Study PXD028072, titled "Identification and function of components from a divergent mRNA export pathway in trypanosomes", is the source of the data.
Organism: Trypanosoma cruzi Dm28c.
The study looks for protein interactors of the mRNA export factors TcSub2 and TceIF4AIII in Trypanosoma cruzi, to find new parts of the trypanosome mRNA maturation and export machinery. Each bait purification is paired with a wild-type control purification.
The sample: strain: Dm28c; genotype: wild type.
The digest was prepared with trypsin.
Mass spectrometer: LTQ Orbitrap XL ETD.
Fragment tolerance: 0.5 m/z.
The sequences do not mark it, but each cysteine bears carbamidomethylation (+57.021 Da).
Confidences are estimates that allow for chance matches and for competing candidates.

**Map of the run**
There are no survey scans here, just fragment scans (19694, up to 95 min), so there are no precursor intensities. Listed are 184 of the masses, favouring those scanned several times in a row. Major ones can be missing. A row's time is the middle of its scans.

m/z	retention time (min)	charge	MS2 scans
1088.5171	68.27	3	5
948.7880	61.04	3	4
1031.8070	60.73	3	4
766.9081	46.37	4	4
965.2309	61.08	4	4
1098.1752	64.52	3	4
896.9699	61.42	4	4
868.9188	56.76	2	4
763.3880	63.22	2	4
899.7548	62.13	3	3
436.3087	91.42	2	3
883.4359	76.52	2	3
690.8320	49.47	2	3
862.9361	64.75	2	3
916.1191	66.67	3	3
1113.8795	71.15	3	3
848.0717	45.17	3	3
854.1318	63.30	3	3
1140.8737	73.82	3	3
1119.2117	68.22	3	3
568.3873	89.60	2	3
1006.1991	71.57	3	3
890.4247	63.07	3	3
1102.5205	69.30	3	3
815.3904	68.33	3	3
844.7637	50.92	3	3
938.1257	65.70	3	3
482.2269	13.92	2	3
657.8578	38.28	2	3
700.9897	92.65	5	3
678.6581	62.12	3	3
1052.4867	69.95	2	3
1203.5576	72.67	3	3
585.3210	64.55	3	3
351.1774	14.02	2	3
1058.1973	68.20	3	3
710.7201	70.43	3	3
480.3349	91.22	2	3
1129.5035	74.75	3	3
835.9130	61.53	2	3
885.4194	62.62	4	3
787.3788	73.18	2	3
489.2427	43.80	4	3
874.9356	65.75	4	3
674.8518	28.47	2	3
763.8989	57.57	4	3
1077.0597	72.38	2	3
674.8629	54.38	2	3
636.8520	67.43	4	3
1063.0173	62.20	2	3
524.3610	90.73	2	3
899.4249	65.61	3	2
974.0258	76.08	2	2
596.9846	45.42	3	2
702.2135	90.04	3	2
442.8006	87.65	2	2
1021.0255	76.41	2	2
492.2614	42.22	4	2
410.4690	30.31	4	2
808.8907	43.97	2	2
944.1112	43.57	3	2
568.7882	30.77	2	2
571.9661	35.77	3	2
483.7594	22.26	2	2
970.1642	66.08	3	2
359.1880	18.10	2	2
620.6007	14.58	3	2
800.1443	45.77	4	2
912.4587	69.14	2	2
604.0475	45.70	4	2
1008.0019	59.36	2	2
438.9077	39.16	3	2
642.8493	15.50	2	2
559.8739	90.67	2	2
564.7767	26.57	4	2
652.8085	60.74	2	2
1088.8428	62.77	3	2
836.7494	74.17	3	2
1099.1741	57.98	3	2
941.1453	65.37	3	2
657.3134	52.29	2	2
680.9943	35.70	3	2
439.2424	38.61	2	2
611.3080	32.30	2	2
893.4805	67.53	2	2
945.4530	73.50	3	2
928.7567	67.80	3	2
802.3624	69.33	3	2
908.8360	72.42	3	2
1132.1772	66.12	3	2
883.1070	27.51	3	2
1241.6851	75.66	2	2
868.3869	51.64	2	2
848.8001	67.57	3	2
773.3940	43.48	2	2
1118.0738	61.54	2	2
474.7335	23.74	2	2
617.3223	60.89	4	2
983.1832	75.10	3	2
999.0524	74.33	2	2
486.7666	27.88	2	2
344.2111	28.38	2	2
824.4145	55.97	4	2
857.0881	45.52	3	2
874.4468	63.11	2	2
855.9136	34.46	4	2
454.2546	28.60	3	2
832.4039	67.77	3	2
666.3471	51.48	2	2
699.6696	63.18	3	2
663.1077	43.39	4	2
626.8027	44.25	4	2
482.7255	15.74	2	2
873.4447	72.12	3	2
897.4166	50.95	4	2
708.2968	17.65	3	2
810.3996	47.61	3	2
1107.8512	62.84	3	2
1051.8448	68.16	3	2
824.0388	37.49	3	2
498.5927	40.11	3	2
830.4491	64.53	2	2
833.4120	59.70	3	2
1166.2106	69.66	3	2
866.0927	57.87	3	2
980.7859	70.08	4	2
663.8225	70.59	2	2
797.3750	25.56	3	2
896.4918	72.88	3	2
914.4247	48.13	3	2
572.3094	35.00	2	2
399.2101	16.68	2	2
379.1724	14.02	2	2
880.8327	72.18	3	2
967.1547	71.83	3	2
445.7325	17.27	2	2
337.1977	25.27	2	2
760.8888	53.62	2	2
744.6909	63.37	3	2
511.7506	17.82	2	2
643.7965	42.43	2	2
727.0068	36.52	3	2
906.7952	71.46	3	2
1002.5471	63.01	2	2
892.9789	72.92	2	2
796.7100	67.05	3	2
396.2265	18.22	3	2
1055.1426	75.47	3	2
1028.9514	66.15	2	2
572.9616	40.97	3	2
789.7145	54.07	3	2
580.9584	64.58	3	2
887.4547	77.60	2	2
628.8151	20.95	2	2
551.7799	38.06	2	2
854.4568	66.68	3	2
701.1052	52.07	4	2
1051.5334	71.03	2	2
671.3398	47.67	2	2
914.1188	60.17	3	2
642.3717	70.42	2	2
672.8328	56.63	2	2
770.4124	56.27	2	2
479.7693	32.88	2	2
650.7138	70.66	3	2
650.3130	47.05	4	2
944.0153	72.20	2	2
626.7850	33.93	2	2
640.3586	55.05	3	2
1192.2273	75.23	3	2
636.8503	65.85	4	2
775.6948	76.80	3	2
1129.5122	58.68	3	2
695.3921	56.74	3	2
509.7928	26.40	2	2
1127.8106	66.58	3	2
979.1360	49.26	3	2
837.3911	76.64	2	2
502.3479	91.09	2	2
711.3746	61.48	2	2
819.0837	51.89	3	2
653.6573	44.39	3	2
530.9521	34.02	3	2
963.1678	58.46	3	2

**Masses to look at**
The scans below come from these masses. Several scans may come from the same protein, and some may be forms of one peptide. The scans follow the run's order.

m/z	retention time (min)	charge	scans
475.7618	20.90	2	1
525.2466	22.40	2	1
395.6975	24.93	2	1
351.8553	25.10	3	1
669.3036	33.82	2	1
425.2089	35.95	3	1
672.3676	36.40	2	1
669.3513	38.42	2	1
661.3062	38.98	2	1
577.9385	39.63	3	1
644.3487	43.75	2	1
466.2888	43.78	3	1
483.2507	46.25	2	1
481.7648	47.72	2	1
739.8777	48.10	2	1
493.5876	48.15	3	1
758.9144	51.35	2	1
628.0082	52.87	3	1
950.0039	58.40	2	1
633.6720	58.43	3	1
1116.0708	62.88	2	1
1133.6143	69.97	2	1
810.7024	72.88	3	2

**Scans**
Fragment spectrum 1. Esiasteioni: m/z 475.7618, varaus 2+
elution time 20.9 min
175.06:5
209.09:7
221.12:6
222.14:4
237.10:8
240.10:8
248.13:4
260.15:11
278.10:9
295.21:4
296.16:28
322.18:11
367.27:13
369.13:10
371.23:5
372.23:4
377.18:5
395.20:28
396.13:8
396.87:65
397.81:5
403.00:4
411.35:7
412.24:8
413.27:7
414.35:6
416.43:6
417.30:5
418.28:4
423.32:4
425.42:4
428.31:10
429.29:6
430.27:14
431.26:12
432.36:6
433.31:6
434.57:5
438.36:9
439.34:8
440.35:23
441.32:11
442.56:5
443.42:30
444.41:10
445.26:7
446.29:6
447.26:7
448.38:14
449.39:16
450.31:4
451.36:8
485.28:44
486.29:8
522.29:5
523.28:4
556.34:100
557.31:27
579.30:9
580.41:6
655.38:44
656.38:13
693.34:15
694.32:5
Peak labels: 175.06 -> y1, 371.23 -> y3, 428.31 -> y4, 485.28 -> y5, 556.34 -> y6, 655.38 -> y7, 396.87 -> y8 2+, 440.35 -> y9 2+, 296.16 -> b3, 395.20 -> b4, 523.28 -> b6, 278.10 -> b3-H2O, 377.18 -> b4-H2O, 367.27 -> a4, 396.13 -> b4 isotope, 486.29 -> y5 isotope, 557.31 -> y6 isotope, 656.38 -> y7 isotope
Best hit: ASHVAGGPVR, 99%

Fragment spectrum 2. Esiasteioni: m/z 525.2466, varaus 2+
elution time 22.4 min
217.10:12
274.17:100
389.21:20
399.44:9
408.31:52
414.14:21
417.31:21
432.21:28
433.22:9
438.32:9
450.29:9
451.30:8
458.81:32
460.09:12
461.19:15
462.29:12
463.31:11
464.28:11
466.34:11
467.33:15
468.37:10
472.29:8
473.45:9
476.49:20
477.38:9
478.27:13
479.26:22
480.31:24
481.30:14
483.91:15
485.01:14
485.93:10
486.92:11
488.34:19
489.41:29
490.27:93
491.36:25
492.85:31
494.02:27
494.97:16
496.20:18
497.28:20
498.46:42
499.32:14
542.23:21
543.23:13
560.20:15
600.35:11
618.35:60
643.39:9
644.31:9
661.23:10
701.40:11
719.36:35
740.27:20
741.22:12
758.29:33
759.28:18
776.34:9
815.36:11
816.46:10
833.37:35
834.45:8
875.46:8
Peak labels: 274.17 -> y2, 389.21 -> y3, 490.27 -> y4, 618.35 -> y5, 719.36 -> y6, 833.37 -> y7, 417.31 -> y7 2+, 217.10 -> b2, 432.21 -> b4, 560.20 -> b5, 661.23 -> b6, 776.34 -> b7, 875.46 -> b8, 472.29 -> y4-H2O, 600.35 -> y5-H2O, 701.40 -> y6-H2O, 815.36 -> y7-H2O, 414.14 -> b4-H2O, 542.23 -> b5-H2O, 758.29 -> b7-H2O, 433.22 -> b4 isotope, 491.36 -> y4 isotope, 834.45 -> y7 isotope
Best hit: DTNTQTDVR, 99%

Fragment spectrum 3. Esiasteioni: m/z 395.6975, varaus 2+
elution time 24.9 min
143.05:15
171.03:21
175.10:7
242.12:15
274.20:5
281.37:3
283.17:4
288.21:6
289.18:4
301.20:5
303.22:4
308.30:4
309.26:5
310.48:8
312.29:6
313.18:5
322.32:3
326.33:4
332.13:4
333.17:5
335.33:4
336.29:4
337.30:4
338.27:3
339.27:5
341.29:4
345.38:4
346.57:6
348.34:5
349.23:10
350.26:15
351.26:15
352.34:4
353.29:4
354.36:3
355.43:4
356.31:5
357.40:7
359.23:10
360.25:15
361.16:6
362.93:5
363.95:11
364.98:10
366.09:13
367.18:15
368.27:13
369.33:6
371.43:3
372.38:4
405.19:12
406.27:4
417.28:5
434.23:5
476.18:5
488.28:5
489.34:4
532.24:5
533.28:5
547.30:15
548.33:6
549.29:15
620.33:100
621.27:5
Peak labels: 175.10 -> y1, 274.20 -> y2, 434.23 -> y3, 549.29 -> y4, 620.33 -> y5, 360.25 -> y6 2+, 171.03 -> b2, 242.12 -> b3, 532.24 -> y4-NH3, 339.27 -> b4-H2O, 143.05 -> a2, 621.27 -> y5 isotope
Best hit: AVADCVR, 95%

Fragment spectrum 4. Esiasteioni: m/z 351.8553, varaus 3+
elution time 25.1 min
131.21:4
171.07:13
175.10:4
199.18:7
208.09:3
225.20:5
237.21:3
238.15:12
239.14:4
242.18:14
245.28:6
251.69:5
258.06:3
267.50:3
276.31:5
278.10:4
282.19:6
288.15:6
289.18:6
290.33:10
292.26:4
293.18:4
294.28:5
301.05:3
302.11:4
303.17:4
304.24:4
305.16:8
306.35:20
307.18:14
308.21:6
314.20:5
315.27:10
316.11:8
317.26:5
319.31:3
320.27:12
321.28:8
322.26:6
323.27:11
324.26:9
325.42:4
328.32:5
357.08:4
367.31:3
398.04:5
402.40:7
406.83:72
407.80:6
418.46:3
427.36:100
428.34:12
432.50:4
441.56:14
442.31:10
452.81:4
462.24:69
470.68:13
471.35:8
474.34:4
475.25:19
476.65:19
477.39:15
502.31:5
Peak labels: 475.25 -> y4, 238.15 -> y4 2+, 406.83 -> y7 2+, 470.68 -> y8 2+, 242.18 -> b2, 290.33 -> b5 2+, 323.27 -> b3-H2O
Best hit: LQVTHPCAK, 98%

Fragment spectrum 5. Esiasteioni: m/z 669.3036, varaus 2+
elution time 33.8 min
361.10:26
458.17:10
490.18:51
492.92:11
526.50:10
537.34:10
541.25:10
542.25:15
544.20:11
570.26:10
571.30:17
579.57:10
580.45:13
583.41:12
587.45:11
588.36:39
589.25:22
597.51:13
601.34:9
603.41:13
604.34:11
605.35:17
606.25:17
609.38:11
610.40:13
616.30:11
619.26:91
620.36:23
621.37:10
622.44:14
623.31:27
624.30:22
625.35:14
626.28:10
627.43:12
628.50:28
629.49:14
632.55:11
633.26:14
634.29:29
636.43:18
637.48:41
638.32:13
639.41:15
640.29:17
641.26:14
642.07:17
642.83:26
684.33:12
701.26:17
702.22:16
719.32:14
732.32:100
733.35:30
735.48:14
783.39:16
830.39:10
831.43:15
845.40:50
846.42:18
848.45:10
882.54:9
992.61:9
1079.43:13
Peak labels: 361.10 -> y3, 490.18 -> y4, 619.26 -> y5, 732.32 -> y6, 845.40 -> y7, 1079.43 -> y9, 719.32 -> b7, 848.45 -> b8, 701.26 -> b7-H2O, 830.39 -> b8-H2O, 588.36 -> y10-H2O 2+ or b6-H2O, 620.36 -> y5 isotope, 733.35 -> y6 isotope, 846.42 -> y7 isotope
Best hit: GSNSM(+15.99)ILEEGER, 99%

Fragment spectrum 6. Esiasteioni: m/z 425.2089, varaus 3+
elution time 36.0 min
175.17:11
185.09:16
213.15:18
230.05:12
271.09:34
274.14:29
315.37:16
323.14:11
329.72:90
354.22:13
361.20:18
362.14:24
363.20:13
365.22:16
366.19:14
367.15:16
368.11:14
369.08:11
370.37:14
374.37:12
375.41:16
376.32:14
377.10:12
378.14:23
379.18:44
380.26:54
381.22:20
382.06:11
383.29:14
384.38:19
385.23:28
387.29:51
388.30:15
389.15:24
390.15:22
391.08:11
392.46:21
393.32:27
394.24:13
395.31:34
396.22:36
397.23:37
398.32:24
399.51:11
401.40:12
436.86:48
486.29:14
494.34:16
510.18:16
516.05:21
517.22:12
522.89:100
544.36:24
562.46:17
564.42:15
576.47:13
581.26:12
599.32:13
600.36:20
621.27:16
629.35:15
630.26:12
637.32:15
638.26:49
Peak labels: 175.17 -> y1, 274.14 -> y2, 389.15 -> y3, 329.72 -> y5 2+, 387.29 -> y6 2+, 436.86 -> y7 2+, 494.34 -> y8 2+, 522.89 -> y9 2+, 230.05 -> b2, 365.22 -> b7 2+
Best hit: DNGDVDLRDVR, 99%

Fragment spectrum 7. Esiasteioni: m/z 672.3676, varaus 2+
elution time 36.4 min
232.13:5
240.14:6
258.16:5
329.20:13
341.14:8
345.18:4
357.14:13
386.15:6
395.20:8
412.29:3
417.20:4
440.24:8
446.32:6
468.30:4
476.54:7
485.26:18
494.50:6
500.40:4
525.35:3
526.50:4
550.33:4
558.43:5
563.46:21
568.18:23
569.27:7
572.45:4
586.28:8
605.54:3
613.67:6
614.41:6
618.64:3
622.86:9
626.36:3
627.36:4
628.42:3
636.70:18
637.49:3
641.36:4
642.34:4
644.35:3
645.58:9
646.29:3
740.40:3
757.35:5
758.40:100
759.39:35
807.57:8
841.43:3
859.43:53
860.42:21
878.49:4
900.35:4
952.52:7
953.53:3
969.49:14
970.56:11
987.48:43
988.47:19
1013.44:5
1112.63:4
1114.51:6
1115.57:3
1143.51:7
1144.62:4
Peak labels: 232.13 -> y2, 345.18 -> y3, 446.32 -> y4, 758.40 -> y7, 859.43 -> y8, 987.48 -> y9, 1143.51 -> y11, 622.86 -> y12 2+, 258.16 -> b3, 357.14 -> b4, 485.26 -> b5, 586.28 -> b6, 1112.63 -> b11, 644.35 -> y6-NH3, 740.40 -> y7-H2O, 841.43 -> y8-H2O, 969.49 -> y9-H2O, 563.46 -> y11-H2O 2+, 240.14 -> b3-H2O, 468.30 -> b5-NH3, 568.18 -> b6-H2O, 329.20 -> a4, 759.39 -> y7 isotope, 860.42 -> y8 isotope, 988.47 -> y9 isotope, 1144.62 -> y11 isotope
Best hit: VTGVQTPTNTIGR, 99%

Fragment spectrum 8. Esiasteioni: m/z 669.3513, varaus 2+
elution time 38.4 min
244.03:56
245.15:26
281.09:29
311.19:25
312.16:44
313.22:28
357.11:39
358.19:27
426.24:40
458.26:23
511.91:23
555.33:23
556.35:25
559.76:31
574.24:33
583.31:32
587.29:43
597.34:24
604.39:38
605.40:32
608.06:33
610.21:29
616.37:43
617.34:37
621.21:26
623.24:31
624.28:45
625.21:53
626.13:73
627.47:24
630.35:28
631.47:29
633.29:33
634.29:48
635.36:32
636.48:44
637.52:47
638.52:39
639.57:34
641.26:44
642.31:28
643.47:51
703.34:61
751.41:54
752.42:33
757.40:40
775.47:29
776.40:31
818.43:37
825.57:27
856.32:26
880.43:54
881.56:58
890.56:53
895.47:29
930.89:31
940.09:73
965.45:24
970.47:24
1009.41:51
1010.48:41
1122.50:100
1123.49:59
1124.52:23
Peak labels: 604.39 -> y6, 751.41 -> y7, 880.43 -> y8, 1009.41 -> y9, 1122.50 -> y10, 458.26 -> b4, 587.29 -> b5, 311.19 -> b3-H2O, 312.16 -> b3-NH3, 752.42 -> y7 isotope, 1010.48 -> y9 isotope, 1123.49 -> y10 isotope
Best hit: SKLEEFSAEAVK, 99%

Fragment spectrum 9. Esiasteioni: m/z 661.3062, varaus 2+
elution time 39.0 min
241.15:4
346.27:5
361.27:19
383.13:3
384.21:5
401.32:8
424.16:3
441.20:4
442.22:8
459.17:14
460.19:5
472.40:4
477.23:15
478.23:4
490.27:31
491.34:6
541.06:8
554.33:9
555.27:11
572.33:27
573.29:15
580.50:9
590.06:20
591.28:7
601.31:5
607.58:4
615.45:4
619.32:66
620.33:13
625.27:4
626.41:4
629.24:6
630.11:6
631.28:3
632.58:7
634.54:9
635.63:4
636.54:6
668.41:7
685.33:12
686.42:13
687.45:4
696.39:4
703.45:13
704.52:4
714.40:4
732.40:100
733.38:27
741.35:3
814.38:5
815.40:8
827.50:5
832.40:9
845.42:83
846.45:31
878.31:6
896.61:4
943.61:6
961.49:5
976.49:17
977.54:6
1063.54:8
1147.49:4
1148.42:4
Compared with scan 5, the neutral mass is about 15.99 Da lighter. Recurring here: scan 5's y3, y4, y5, y6 and y7. Shifted by that mass: scan 5's b7 to 703.45, b8 to 832.40, y9 to 1063.54.
Peak labels: 361.27 -> y3, 490.27 -> y4, 619.32 -> y5, 732.40 -> y6, 845.42 -> y7, 976.49 -> y8, 1063.54 -> y9, 346.27 -> b4, 477.23 -> b5, 703.45 -> b7, 832.40 -> b8, 961.49 -> b9, 1147.49 -> b11, 601.31 -> y5-H2O, 714.40 -> y6-H2O, 827.50 -> y7-H2O, 580.50 -> y10-H2O 2+, 241.15 -> b3-H2O, 459.17 -> b5-H2O, 572.33 -> b6-H2O, 685.33 -> b7-H2O, 686.42 -> b7-NH3, 814.38 -> b8-H2O, 815.40 -> b8-NH3, 943.61 -> b9-H2O, 478.23 -> b5 isotope, 491.34 -> y4 isotope, 620.33 -> y5 isotope, 687.45 -> b7-NH3 isotope, 704.52 -> b7 isotope, 733.38 -> y6 isotope, 846.45 -> y7 isotope, 977.54 -> y8 isotope
Best hit: GSNSMILEEGER, 99%

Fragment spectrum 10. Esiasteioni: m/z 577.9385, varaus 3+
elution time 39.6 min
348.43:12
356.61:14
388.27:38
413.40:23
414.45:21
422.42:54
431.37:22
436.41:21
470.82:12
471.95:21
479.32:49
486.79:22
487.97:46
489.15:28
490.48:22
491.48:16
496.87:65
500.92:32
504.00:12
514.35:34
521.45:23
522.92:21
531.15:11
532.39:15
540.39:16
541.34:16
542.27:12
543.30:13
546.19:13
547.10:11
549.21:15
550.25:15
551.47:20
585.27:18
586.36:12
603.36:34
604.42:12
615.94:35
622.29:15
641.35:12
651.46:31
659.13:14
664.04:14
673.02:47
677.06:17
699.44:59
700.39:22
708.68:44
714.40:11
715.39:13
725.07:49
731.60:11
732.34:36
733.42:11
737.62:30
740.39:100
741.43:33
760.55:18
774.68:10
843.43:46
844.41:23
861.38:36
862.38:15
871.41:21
Peak labels: 388.27 -> y4, 603.36 -> y6, 732.34 -> y7, 861.38 -> y8, 431.37 -> y8 2+, 496.87 -> y9 2+, 546.19 -> y10 2+, 641.35 -> b6, 740.39 -> b7, 871.41 -> b8, 436.41 -> b8 2+, 500.92 -> b9 2+, 622.29 -> b11 2+, 673.02 -> b12 2+, 585.27 -> y6-H2O, 714.40 -> y7-H2O, 715.39 -> y7-NH3, 604.42 -> y6 isotope, 733.42 -> y7 isotope, 741.43 -> b7 isotope, 862.38 -> y8 isotope
Best hit: FGHADLVMEENTPSGK, 99%

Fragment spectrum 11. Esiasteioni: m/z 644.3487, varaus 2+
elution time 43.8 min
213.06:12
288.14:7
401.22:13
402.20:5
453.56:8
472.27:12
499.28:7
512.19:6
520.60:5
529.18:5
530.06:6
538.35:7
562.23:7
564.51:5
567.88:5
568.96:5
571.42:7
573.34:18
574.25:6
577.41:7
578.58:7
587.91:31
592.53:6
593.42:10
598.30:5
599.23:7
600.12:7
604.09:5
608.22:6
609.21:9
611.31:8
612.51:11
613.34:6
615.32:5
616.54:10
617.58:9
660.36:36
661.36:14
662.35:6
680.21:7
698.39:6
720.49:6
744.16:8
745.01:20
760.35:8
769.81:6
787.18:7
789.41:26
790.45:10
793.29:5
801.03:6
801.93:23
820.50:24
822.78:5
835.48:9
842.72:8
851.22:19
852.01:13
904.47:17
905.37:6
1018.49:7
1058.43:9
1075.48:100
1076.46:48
Peak labels: 288.14 -> y2, 401.22 -> y3, 472.27 -> y4, 573.34 -> y5, 660.36 -> y6, 789.41 -> y7, 904.47 -> y8, 1018.49 -> y9, 1075.48 -> y10, 538.35 -> y10 2+, 587.91 -> y11 2+, 213.06 -> b2, 499.28 -> b5, 1058.43 -> y10-NH3, 611.31 -> b6-NH3, 574.25 -> y5 isotope, 661.36 -> y6 isotope, 790.45 -> y7 isotope, 905.37 -> y8 isotope, 1076.46 -> y10 isotope
Best hit: IVGNDESTALLR, 99%

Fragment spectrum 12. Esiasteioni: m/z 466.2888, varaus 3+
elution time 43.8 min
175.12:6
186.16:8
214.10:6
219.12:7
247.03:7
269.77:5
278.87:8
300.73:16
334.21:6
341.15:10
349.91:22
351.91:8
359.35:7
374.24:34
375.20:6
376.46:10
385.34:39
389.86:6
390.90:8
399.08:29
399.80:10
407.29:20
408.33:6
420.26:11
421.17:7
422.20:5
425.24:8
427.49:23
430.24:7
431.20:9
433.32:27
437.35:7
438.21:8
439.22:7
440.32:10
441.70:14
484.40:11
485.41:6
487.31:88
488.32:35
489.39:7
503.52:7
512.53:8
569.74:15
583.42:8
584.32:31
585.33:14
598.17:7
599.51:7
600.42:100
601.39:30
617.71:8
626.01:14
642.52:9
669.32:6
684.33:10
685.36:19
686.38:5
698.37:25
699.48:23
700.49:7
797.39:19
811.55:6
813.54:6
Peak labels: 374.24 -> y3, 487.31 -> y4, 600.42 -> y5, 300.73 -> y5 2+, 813.54 -> y7, 407.29 -> y7 2+, 642.52 -> y12 2+, 584.32 -> b6, 698.37 -> b7, 349.91 -> b7 2+, 797.39 -> b8, 512.53 -> b10 2+, 626.01 -> b12 2+, 583.42 -> y5-NH3, 375.20 -> y3 isotope, 488.32 -> y4 isotope, 585.33 -> b6 isotope, 601.39 -> y5 isotope
Best hit: IKDAGVNVLLVQK, 99%

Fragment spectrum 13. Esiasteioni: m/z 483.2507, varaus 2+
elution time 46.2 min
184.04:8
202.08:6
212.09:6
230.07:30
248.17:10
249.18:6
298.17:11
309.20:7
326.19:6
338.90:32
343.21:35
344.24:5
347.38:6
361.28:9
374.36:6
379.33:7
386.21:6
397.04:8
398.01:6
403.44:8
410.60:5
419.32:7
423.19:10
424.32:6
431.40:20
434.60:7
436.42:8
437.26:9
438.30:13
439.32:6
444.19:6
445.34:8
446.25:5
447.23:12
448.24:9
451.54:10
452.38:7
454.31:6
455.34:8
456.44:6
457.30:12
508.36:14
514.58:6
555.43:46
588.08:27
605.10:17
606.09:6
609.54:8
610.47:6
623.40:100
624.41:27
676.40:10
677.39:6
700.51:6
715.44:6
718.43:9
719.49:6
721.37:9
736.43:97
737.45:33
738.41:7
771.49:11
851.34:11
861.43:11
Peak labels: 248.17 -> y2, 361.28 -> y3, 508.36 -> y4, 623.40 -> y5, 736.43 -> y6, 851.34 -> y7, 230.07 -> b2, 343.21 -> b3, 212.09 -> b2-H2O, 326.19 -> b3-NH3, 202.08 -> a2, 718.43 -> b6 or y6-H2O, 624.41 -> y5 isotope, 737.45 -> y6 isotope
Best hit: NDIDFITK, 99%

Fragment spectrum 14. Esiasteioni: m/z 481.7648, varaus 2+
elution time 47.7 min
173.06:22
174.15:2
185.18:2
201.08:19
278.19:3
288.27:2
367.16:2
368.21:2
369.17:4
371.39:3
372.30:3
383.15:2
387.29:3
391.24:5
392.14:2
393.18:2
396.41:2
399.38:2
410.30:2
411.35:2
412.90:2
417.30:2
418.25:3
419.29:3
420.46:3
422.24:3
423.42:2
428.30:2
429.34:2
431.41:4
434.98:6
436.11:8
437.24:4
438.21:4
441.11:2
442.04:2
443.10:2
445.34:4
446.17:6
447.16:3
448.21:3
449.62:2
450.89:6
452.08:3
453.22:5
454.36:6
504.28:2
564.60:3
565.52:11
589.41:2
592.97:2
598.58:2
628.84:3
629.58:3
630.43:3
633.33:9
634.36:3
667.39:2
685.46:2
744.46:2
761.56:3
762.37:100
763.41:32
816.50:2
Peak labels: 278.19 -> y2, 391.24 -> y3, 504.28 -> y4, 633.33 -> y5, 762.37 -> y6, 201.08 -> b2, 685.46 -> b6, 816.50 -> b7, 744.46 -> y6-H2O, 441.11 -> b4-H2O, 667.39 -> b6-H2O, 173.06 -> a2, 634.36 -> y5 isotope, 763.41 -> y6 isotope
Best hit: TVEELLMK, 99%

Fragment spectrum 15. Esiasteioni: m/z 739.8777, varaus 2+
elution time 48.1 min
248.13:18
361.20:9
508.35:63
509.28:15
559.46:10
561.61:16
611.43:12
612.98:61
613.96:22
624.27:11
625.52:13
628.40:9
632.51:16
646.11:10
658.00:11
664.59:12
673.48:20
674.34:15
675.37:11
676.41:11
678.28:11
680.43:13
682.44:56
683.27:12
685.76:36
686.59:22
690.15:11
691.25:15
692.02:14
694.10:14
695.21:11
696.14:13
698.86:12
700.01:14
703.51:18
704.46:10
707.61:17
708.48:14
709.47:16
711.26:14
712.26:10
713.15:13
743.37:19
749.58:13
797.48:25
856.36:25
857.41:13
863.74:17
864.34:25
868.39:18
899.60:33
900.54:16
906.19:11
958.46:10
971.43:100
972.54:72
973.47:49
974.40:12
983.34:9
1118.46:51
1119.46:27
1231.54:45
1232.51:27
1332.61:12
Compared with scan 13, this peptide measures about 513.25 Da heavier. Shared peaks include that scan's y2, y3 and y4. Shifted by that mass: that scan's b2 to 743.37 (b6 here), b3 to 856.36 (b7 here).
Peak labels: 248.13 -> y2, 361.20 -> y3, 508.35 -> y4, 682.44 -> y11 2+, 628.40 -> b5, 743.37 -> b6, 856.36 -> b7, 971.43 -> b8, 1118.46 -> b9, 1231.54 -> b10, 1332.61 -> b11, 509.28 -> y4 isotope, 857.41 -> b7 isotope, 972.54 -> b8 isotope, 1119.46 -> b9 isotope, 1232.51 -> b10 isotope
Best hit: DIERNDIDFITK, 99%

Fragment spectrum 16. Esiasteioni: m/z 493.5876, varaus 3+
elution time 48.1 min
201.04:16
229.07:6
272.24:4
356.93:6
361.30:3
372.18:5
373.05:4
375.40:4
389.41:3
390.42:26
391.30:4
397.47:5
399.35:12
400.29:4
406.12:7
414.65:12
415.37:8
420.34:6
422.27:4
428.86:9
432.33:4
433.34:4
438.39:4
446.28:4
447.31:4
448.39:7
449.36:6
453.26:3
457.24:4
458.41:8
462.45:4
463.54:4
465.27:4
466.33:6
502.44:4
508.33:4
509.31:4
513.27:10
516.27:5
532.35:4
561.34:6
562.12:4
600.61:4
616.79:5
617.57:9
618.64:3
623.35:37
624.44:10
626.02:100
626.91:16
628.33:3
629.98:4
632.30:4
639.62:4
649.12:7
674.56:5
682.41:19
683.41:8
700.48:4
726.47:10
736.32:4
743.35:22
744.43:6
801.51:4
The same neutral mass as scan 15, in a different charge state and at about the same time. Recurring here: that scan's b5, b6, y3, y4 and y11 2+.
Peak labels: 361.30 -> y3, 508.33 -> y4, 623.35 -> y5, 626.02 -> y10 2+, 682.41 -> y11 2+, 229.07 -> b2, 628.33 -> b5, 743.35 -> b6, 428.86 -> b7 2+, 201.04 -> a2, 624.44 -> y5 isotope, 744.43 -> b6 isotope
Best hit: DIERNDIDFITK, 99%

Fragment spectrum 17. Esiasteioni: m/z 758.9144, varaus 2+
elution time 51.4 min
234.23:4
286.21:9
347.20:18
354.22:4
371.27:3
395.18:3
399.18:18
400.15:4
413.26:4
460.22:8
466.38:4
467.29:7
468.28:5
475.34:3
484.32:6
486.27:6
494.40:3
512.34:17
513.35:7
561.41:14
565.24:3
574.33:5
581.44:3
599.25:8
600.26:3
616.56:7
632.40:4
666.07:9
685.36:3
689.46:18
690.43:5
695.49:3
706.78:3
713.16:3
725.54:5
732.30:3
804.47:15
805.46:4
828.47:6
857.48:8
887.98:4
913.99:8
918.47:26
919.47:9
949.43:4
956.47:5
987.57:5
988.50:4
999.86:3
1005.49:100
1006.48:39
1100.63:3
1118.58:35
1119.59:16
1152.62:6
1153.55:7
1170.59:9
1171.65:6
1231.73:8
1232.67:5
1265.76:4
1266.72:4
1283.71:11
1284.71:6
Peak labels: 234.23 -> y2, 347.20 -> y3, 460.22 -> y4, 561.41 -> y5, 632.40 -> y6, 689.46 -> y7, 804.47 -> y8, 918.47 -> y9, 1005.49 -> y10, 1118.58 -> y11, 1231.73 -> y12, 666.07 -> y13 2+, 286.21 -> b3, 399.18 -> b4, 512.34 -> b5, 599.25 -> b6, 828.47 -> b8, 956.47 -> b10, 1170.59 -> b12, 1283.71 -> b13, 987.57 -> y10-H2O, 1100.63 -> y11-H2O, 581.44 -> b6-H2O, 695.49 -> b7-H2O, 1152.62 -> b12-H2O, 1153.55 -> b12-NH3, 1265.76 -> b13-H2O, 1266.72 -> b13-NH3, 371.27 -> a4, 484.32 -> a5, 685.36 -> a7, 400.15 -> b4 isotope, 513.35 -> b5 isotope, 600.26 -> b6 isotope, 690.43 -> y7 isotope, 805.46 -> y8 isotope, 919.47 -> y9 isotope, 1006.48 -> y10 isotope, 1119.59 -> y11 isotope, 1171.65 -> b12 isotope, 1232.67 -> y12 isotope, 1284.71 -> b13 isotope
Best hit: GEVLISNDGATILSK, 99%

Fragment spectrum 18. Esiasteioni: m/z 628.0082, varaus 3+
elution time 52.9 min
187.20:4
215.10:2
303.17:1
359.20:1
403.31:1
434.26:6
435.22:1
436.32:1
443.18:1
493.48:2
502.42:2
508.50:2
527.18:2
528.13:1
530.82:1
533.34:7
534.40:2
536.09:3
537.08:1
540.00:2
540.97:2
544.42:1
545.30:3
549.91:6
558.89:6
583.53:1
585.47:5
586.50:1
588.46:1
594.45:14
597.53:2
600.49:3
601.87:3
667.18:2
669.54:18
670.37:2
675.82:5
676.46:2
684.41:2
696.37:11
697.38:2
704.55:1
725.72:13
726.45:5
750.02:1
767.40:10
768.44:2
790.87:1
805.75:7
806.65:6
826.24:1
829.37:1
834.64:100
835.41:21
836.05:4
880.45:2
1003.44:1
Peak labels: 600.49 -> y5, 536.09 -> y9 2+, 669.54 -> y12 2+, 725.72 -> y13 2+, 834.64 -> y15 2+, 594.45 -> y16 3+, 215.10 -> b2, 545.30 -> b5, 696.37 -> y6-H2O, 187.20 -> a2
Best hit: TLGCLPVANIENLKPDK, 90%

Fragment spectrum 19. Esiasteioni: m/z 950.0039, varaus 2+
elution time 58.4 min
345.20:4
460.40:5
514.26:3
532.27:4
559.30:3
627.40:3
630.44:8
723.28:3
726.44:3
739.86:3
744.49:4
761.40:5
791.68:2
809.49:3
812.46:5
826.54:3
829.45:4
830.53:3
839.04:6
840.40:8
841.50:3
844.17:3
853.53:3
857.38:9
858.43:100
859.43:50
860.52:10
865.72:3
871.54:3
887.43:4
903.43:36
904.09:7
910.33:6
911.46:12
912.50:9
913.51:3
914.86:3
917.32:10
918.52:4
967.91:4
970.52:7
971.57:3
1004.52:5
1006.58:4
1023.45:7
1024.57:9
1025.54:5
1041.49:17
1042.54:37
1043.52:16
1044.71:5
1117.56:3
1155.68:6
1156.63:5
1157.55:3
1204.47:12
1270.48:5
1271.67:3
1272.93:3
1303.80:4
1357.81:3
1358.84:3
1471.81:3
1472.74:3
Peak labels: 345.20 -> y3, 559.30 -> y5, 630.44 -> y6, 761.40 -> y7, 858.43 -> y8, 1042.54 -> y10, 1155.68 -> y11, 1357.81 -> y13, 1471.81 -> y14, 857.38 -> b8, 970.52 -> b9, 1041.49 -> b10, 911.46 -> y9-H2O, 726.44 -> b7-H2O, 1023.45 -> b10-H2O, 514.26 -> a5, 829.45 -> a8, 1024.57 -> y10-H2O or b10-NH3, 859.43 -> y8 isotope, 971.57 -> b9 isotope, 1043.52 -> y10 isotope, 1156.63 -> y11 isotope, 1358.84 -> y13 isotope
Best hit: VISQNSDLLAPMAVDAVR, 99%

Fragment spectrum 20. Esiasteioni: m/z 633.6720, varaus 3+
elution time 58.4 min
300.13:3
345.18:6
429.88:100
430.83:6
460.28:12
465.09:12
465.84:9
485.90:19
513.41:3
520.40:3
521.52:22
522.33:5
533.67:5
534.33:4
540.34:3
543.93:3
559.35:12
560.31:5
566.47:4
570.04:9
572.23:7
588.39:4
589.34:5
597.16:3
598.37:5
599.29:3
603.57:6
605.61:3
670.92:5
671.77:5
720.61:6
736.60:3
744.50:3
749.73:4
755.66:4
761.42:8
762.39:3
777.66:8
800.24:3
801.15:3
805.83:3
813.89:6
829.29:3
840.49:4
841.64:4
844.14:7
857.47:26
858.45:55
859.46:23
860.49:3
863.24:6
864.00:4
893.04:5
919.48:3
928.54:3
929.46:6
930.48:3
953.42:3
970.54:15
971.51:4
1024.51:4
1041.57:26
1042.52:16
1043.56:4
The same neutral mass as scan 19, at another charge and at about the same time. The peaks in common include that scan's b8, b9, b10, y3, y5, y7 and y8.
Peak labels: 345.18 -> y3, 460.28 -> y4, 559.35 -> y5, 761.42 -> y7, 858.45 -> y8, 429.88 -> y8 2+, 929.46 -> y9, 465.09 -> y9 2+, 844.14 -> y16 2+, 300.13 -> b3, 857.47 -> b8, 970.54 -> b9, 485.90 -> b9 2+, 1041.57 -> b10, 521.52 -> b10 2+, 570.04 -> b11 2+, 560.31 -> y5 isotope, 762.39 -> y7 isotope, 859.46 -> y8 isotope, 930.48 -> y9 isotope, 971.51 -> b9 isotope
Best hit: VISQNSDLLAPMAVDAVR, 99%

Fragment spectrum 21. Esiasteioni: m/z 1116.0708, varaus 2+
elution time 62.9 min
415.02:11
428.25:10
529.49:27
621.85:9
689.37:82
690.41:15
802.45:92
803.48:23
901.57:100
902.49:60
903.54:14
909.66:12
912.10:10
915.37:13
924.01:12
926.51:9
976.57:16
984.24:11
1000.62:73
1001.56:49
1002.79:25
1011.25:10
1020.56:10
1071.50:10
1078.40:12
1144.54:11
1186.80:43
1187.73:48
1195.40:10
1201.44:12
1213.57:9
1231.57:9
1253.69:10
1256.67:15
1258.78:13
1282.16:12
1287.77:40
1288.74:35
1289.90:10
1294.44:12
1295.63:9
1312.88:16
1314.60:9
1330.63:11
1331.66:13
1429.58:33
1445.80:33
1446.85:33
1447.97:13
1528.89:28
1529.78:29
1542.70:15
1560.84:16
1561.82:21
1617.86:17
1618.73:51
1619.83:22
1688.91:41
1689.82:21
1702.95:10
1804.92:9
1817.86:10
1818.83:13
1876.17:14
Peak labels: 529.49 -> y5, 689.37 -> y6, 802.45 -> y7, 901.57 -> y8, 1000.62 -> y9, 1186.80 -> y11, 1287.77 -> y12, 1445.80 -> y14, 1560.84 -> y15, 1617.86 -> y16, 1688.91 -> y17, 1817.86 -> y18, 909.66 -> y18 2+, 1231.57 -> b13, 1330.63 -> b14, 1429.58 -> b15, 1542.70 -> b16, 926.51 -> b10-H2O, 1213.57 -> b13-H2O, 690.41 -> y6 isotope, 803.48 -> y7 isotope, 902.49 -> y8 isotope, 1001.56 -> y9 isotope, 1288.74 -> y12 isotope, 1446.85 -> y14 isotope, 1689.82 -> y17 isotope, 1818.83 -> y18 isotope
Best hit: AQDVEAGDGTTSVVVLCGALLR, 99%

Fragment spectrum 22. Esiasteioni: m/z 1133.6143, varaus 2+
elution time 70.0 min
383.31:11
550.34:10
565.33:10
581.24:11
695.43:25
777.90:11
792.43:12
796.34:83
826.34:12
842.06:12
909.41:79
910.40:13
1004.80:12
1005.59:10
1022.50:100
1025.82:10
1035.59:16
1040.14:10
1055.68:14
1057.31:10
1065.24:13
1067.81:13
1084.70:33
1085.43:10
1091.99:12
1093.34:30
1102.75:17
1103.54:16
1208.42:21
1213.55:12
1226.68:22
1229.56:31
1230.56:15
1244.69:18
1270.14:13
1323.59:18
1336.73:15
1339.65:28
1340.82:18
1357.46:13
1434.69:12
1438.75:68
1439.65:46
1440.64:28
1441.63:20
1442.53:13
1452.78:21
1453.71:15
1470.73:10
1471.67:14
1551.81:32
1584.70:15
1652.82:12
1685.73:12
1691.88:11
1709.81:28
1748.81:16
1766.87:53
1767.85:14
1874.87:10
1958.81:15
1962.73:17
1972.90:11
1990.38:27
Peak labels: 581.24 -> y5, 695.43 -> y6, 796.34 -> y7, 909.41 -> y8, 1022.50 -> y9, 1323.59 -> y12, 1438.75 -> y13, 1551.81 -> y14, 1652.82 -> y15, 1709.81 -> y16, 1766.87 -> y17, 1244.69 -> b13, 1470.73 -> b15, 1685.73 -> b17, 1972.90 -> b20, 1691.88 -> y16-H2O, 1748.81 -> y17-H2O, 1339.65 -> b14-H2O, 1452.78 -> b15-H2O, 910.40 -> y8 isotope, 1340.82 -> b14-H2O isotope, 1439.65 -> y13 isotope, 1453.71 -> b15-H2O isotope, 1767.85 -> y17 isotope
Best hit: VVTSLGGTIDDSVLLTNGMVFK, 90%

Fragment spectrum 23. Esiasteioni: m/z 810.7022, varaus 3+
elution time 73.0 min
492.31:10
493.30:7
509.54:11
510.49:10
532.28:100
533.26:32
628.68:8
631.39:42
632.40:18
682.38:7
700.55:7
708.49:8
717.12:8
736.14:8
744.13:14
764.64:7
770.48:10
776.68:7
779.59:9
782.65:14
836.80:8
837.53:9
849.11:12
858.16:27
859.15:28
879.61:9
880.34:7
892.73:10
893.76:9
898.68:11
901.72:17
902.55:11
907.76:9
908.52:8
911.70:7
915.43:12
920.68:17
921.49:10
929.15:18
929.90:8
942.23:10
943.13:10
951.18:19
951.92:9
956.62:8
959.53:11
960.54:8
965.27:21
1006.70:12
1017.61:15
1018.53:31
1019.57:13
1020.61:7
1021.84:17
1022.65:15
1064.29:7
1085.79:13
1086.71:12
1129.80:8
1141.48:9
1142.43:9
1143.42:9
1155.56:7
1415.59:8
Peak labels: no ion series assigned
Best hit: no reliable match

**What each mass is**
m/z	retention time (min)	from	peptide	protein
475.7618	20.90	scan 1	ASHVAGGPVR	T-complex protein 1 subunit delta (V5AR01)
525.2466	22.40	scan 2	DTNTQTDVR	T-complex protein 1 subunit delta (V5AR01)
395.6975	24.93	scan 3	AVADCVR	T-complex protein 1 subunit delta (V5AR01)
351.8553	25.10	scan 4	LQVTHPCAK	T-complex protein 1 subunit delta (V5AR01)
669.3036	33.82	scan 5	GSNSM(+15.99)ILEEGER	T-complex protein 1 subunit delta (V5AR01)
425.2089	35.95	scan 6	DNGDVDLRDVR	T-complex protein 1 subunit delta (V5AR01)
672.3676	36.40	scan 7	VTGVQTPTNTIGR	T-complex protein 1 subunit delta (V5AR01)
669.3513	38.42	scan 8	SKLEEFSAEAVK	Uncharacterized protein (V5BV13)
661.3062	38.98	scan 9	GSNSMILEEGER	T-complex protein 1 subunit delta (V5AR01)
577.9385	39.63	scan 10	FGHADLVMEENTPSGK	T-complex protein 1 subunit delta (V5AR01)
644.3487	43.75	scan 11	IVGNDESTALLR	Uncharacterized protein (V5BV13)
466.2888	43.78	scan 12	IKDAGVNVLLVQK	T-complex protein 1 subunit delta (V5AR01)
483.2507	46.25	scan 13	NDIDFITK	T-complex protein 1 subunit delta (V5AR01)
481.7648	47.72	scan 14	TVEELLMK	T-complex protein 1 subunit delta (V5AR01)
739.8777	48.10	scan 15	DIERNDIDFITK	T-complex protein 1 subunit delta (V5AR01)
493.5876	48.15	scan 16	DIERNDIDFITK	T-complex protein 1 subunit delta (V5AR01)
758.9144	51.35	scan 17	GEVLISNDGATILSK	T-complex protein 1 subunit delta (V5AR01)
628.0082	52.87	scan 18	TLGCLPVANIENLKPDK	T-complex protein 1 subunit delta (V5AR01)
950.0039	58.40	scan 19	VISQNSDLLAPMAVDAVR	T-complex protein 1 subunit delta (V5AR01)
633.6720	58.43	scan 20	VISQNSDLLAPMAVDAVR	T-complex protein 1 subunit delta (V5AR01)
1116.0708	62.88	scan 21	AQDVEAGDGTTSVVVLCGALLR	T-complex protein 1 subunit delta (V5AR01)
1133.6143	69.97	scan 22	VVTSLGGTIDDSVLLTNGMVFK	T-complex protein 1 subunit delta (V5AR01)
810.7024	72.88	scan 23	unknown	-

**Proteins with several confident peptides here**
- Scans 1, 2, 3, 4, 5, 6, 7, 9, 10, 12, 13, 14, 15, 16, 17, 18, 19, 20, 21 and 22: 17 peptides of T-complex protein 1 subunit delta (TCDM_09015, V5AR01). These scans cover residues 13-21, 30-36, 53-76, 84-113, 162-179, 184-216, 219-228, 278-290, 315-359, 363-375 and 388-399 of its 537 residues.
- Scans 8 and 11: 2 peptides of Uncharacterized protein (TCDM_01133, V5BV13). These scans cover residues 238-249 and 435-446 of its 646 residues.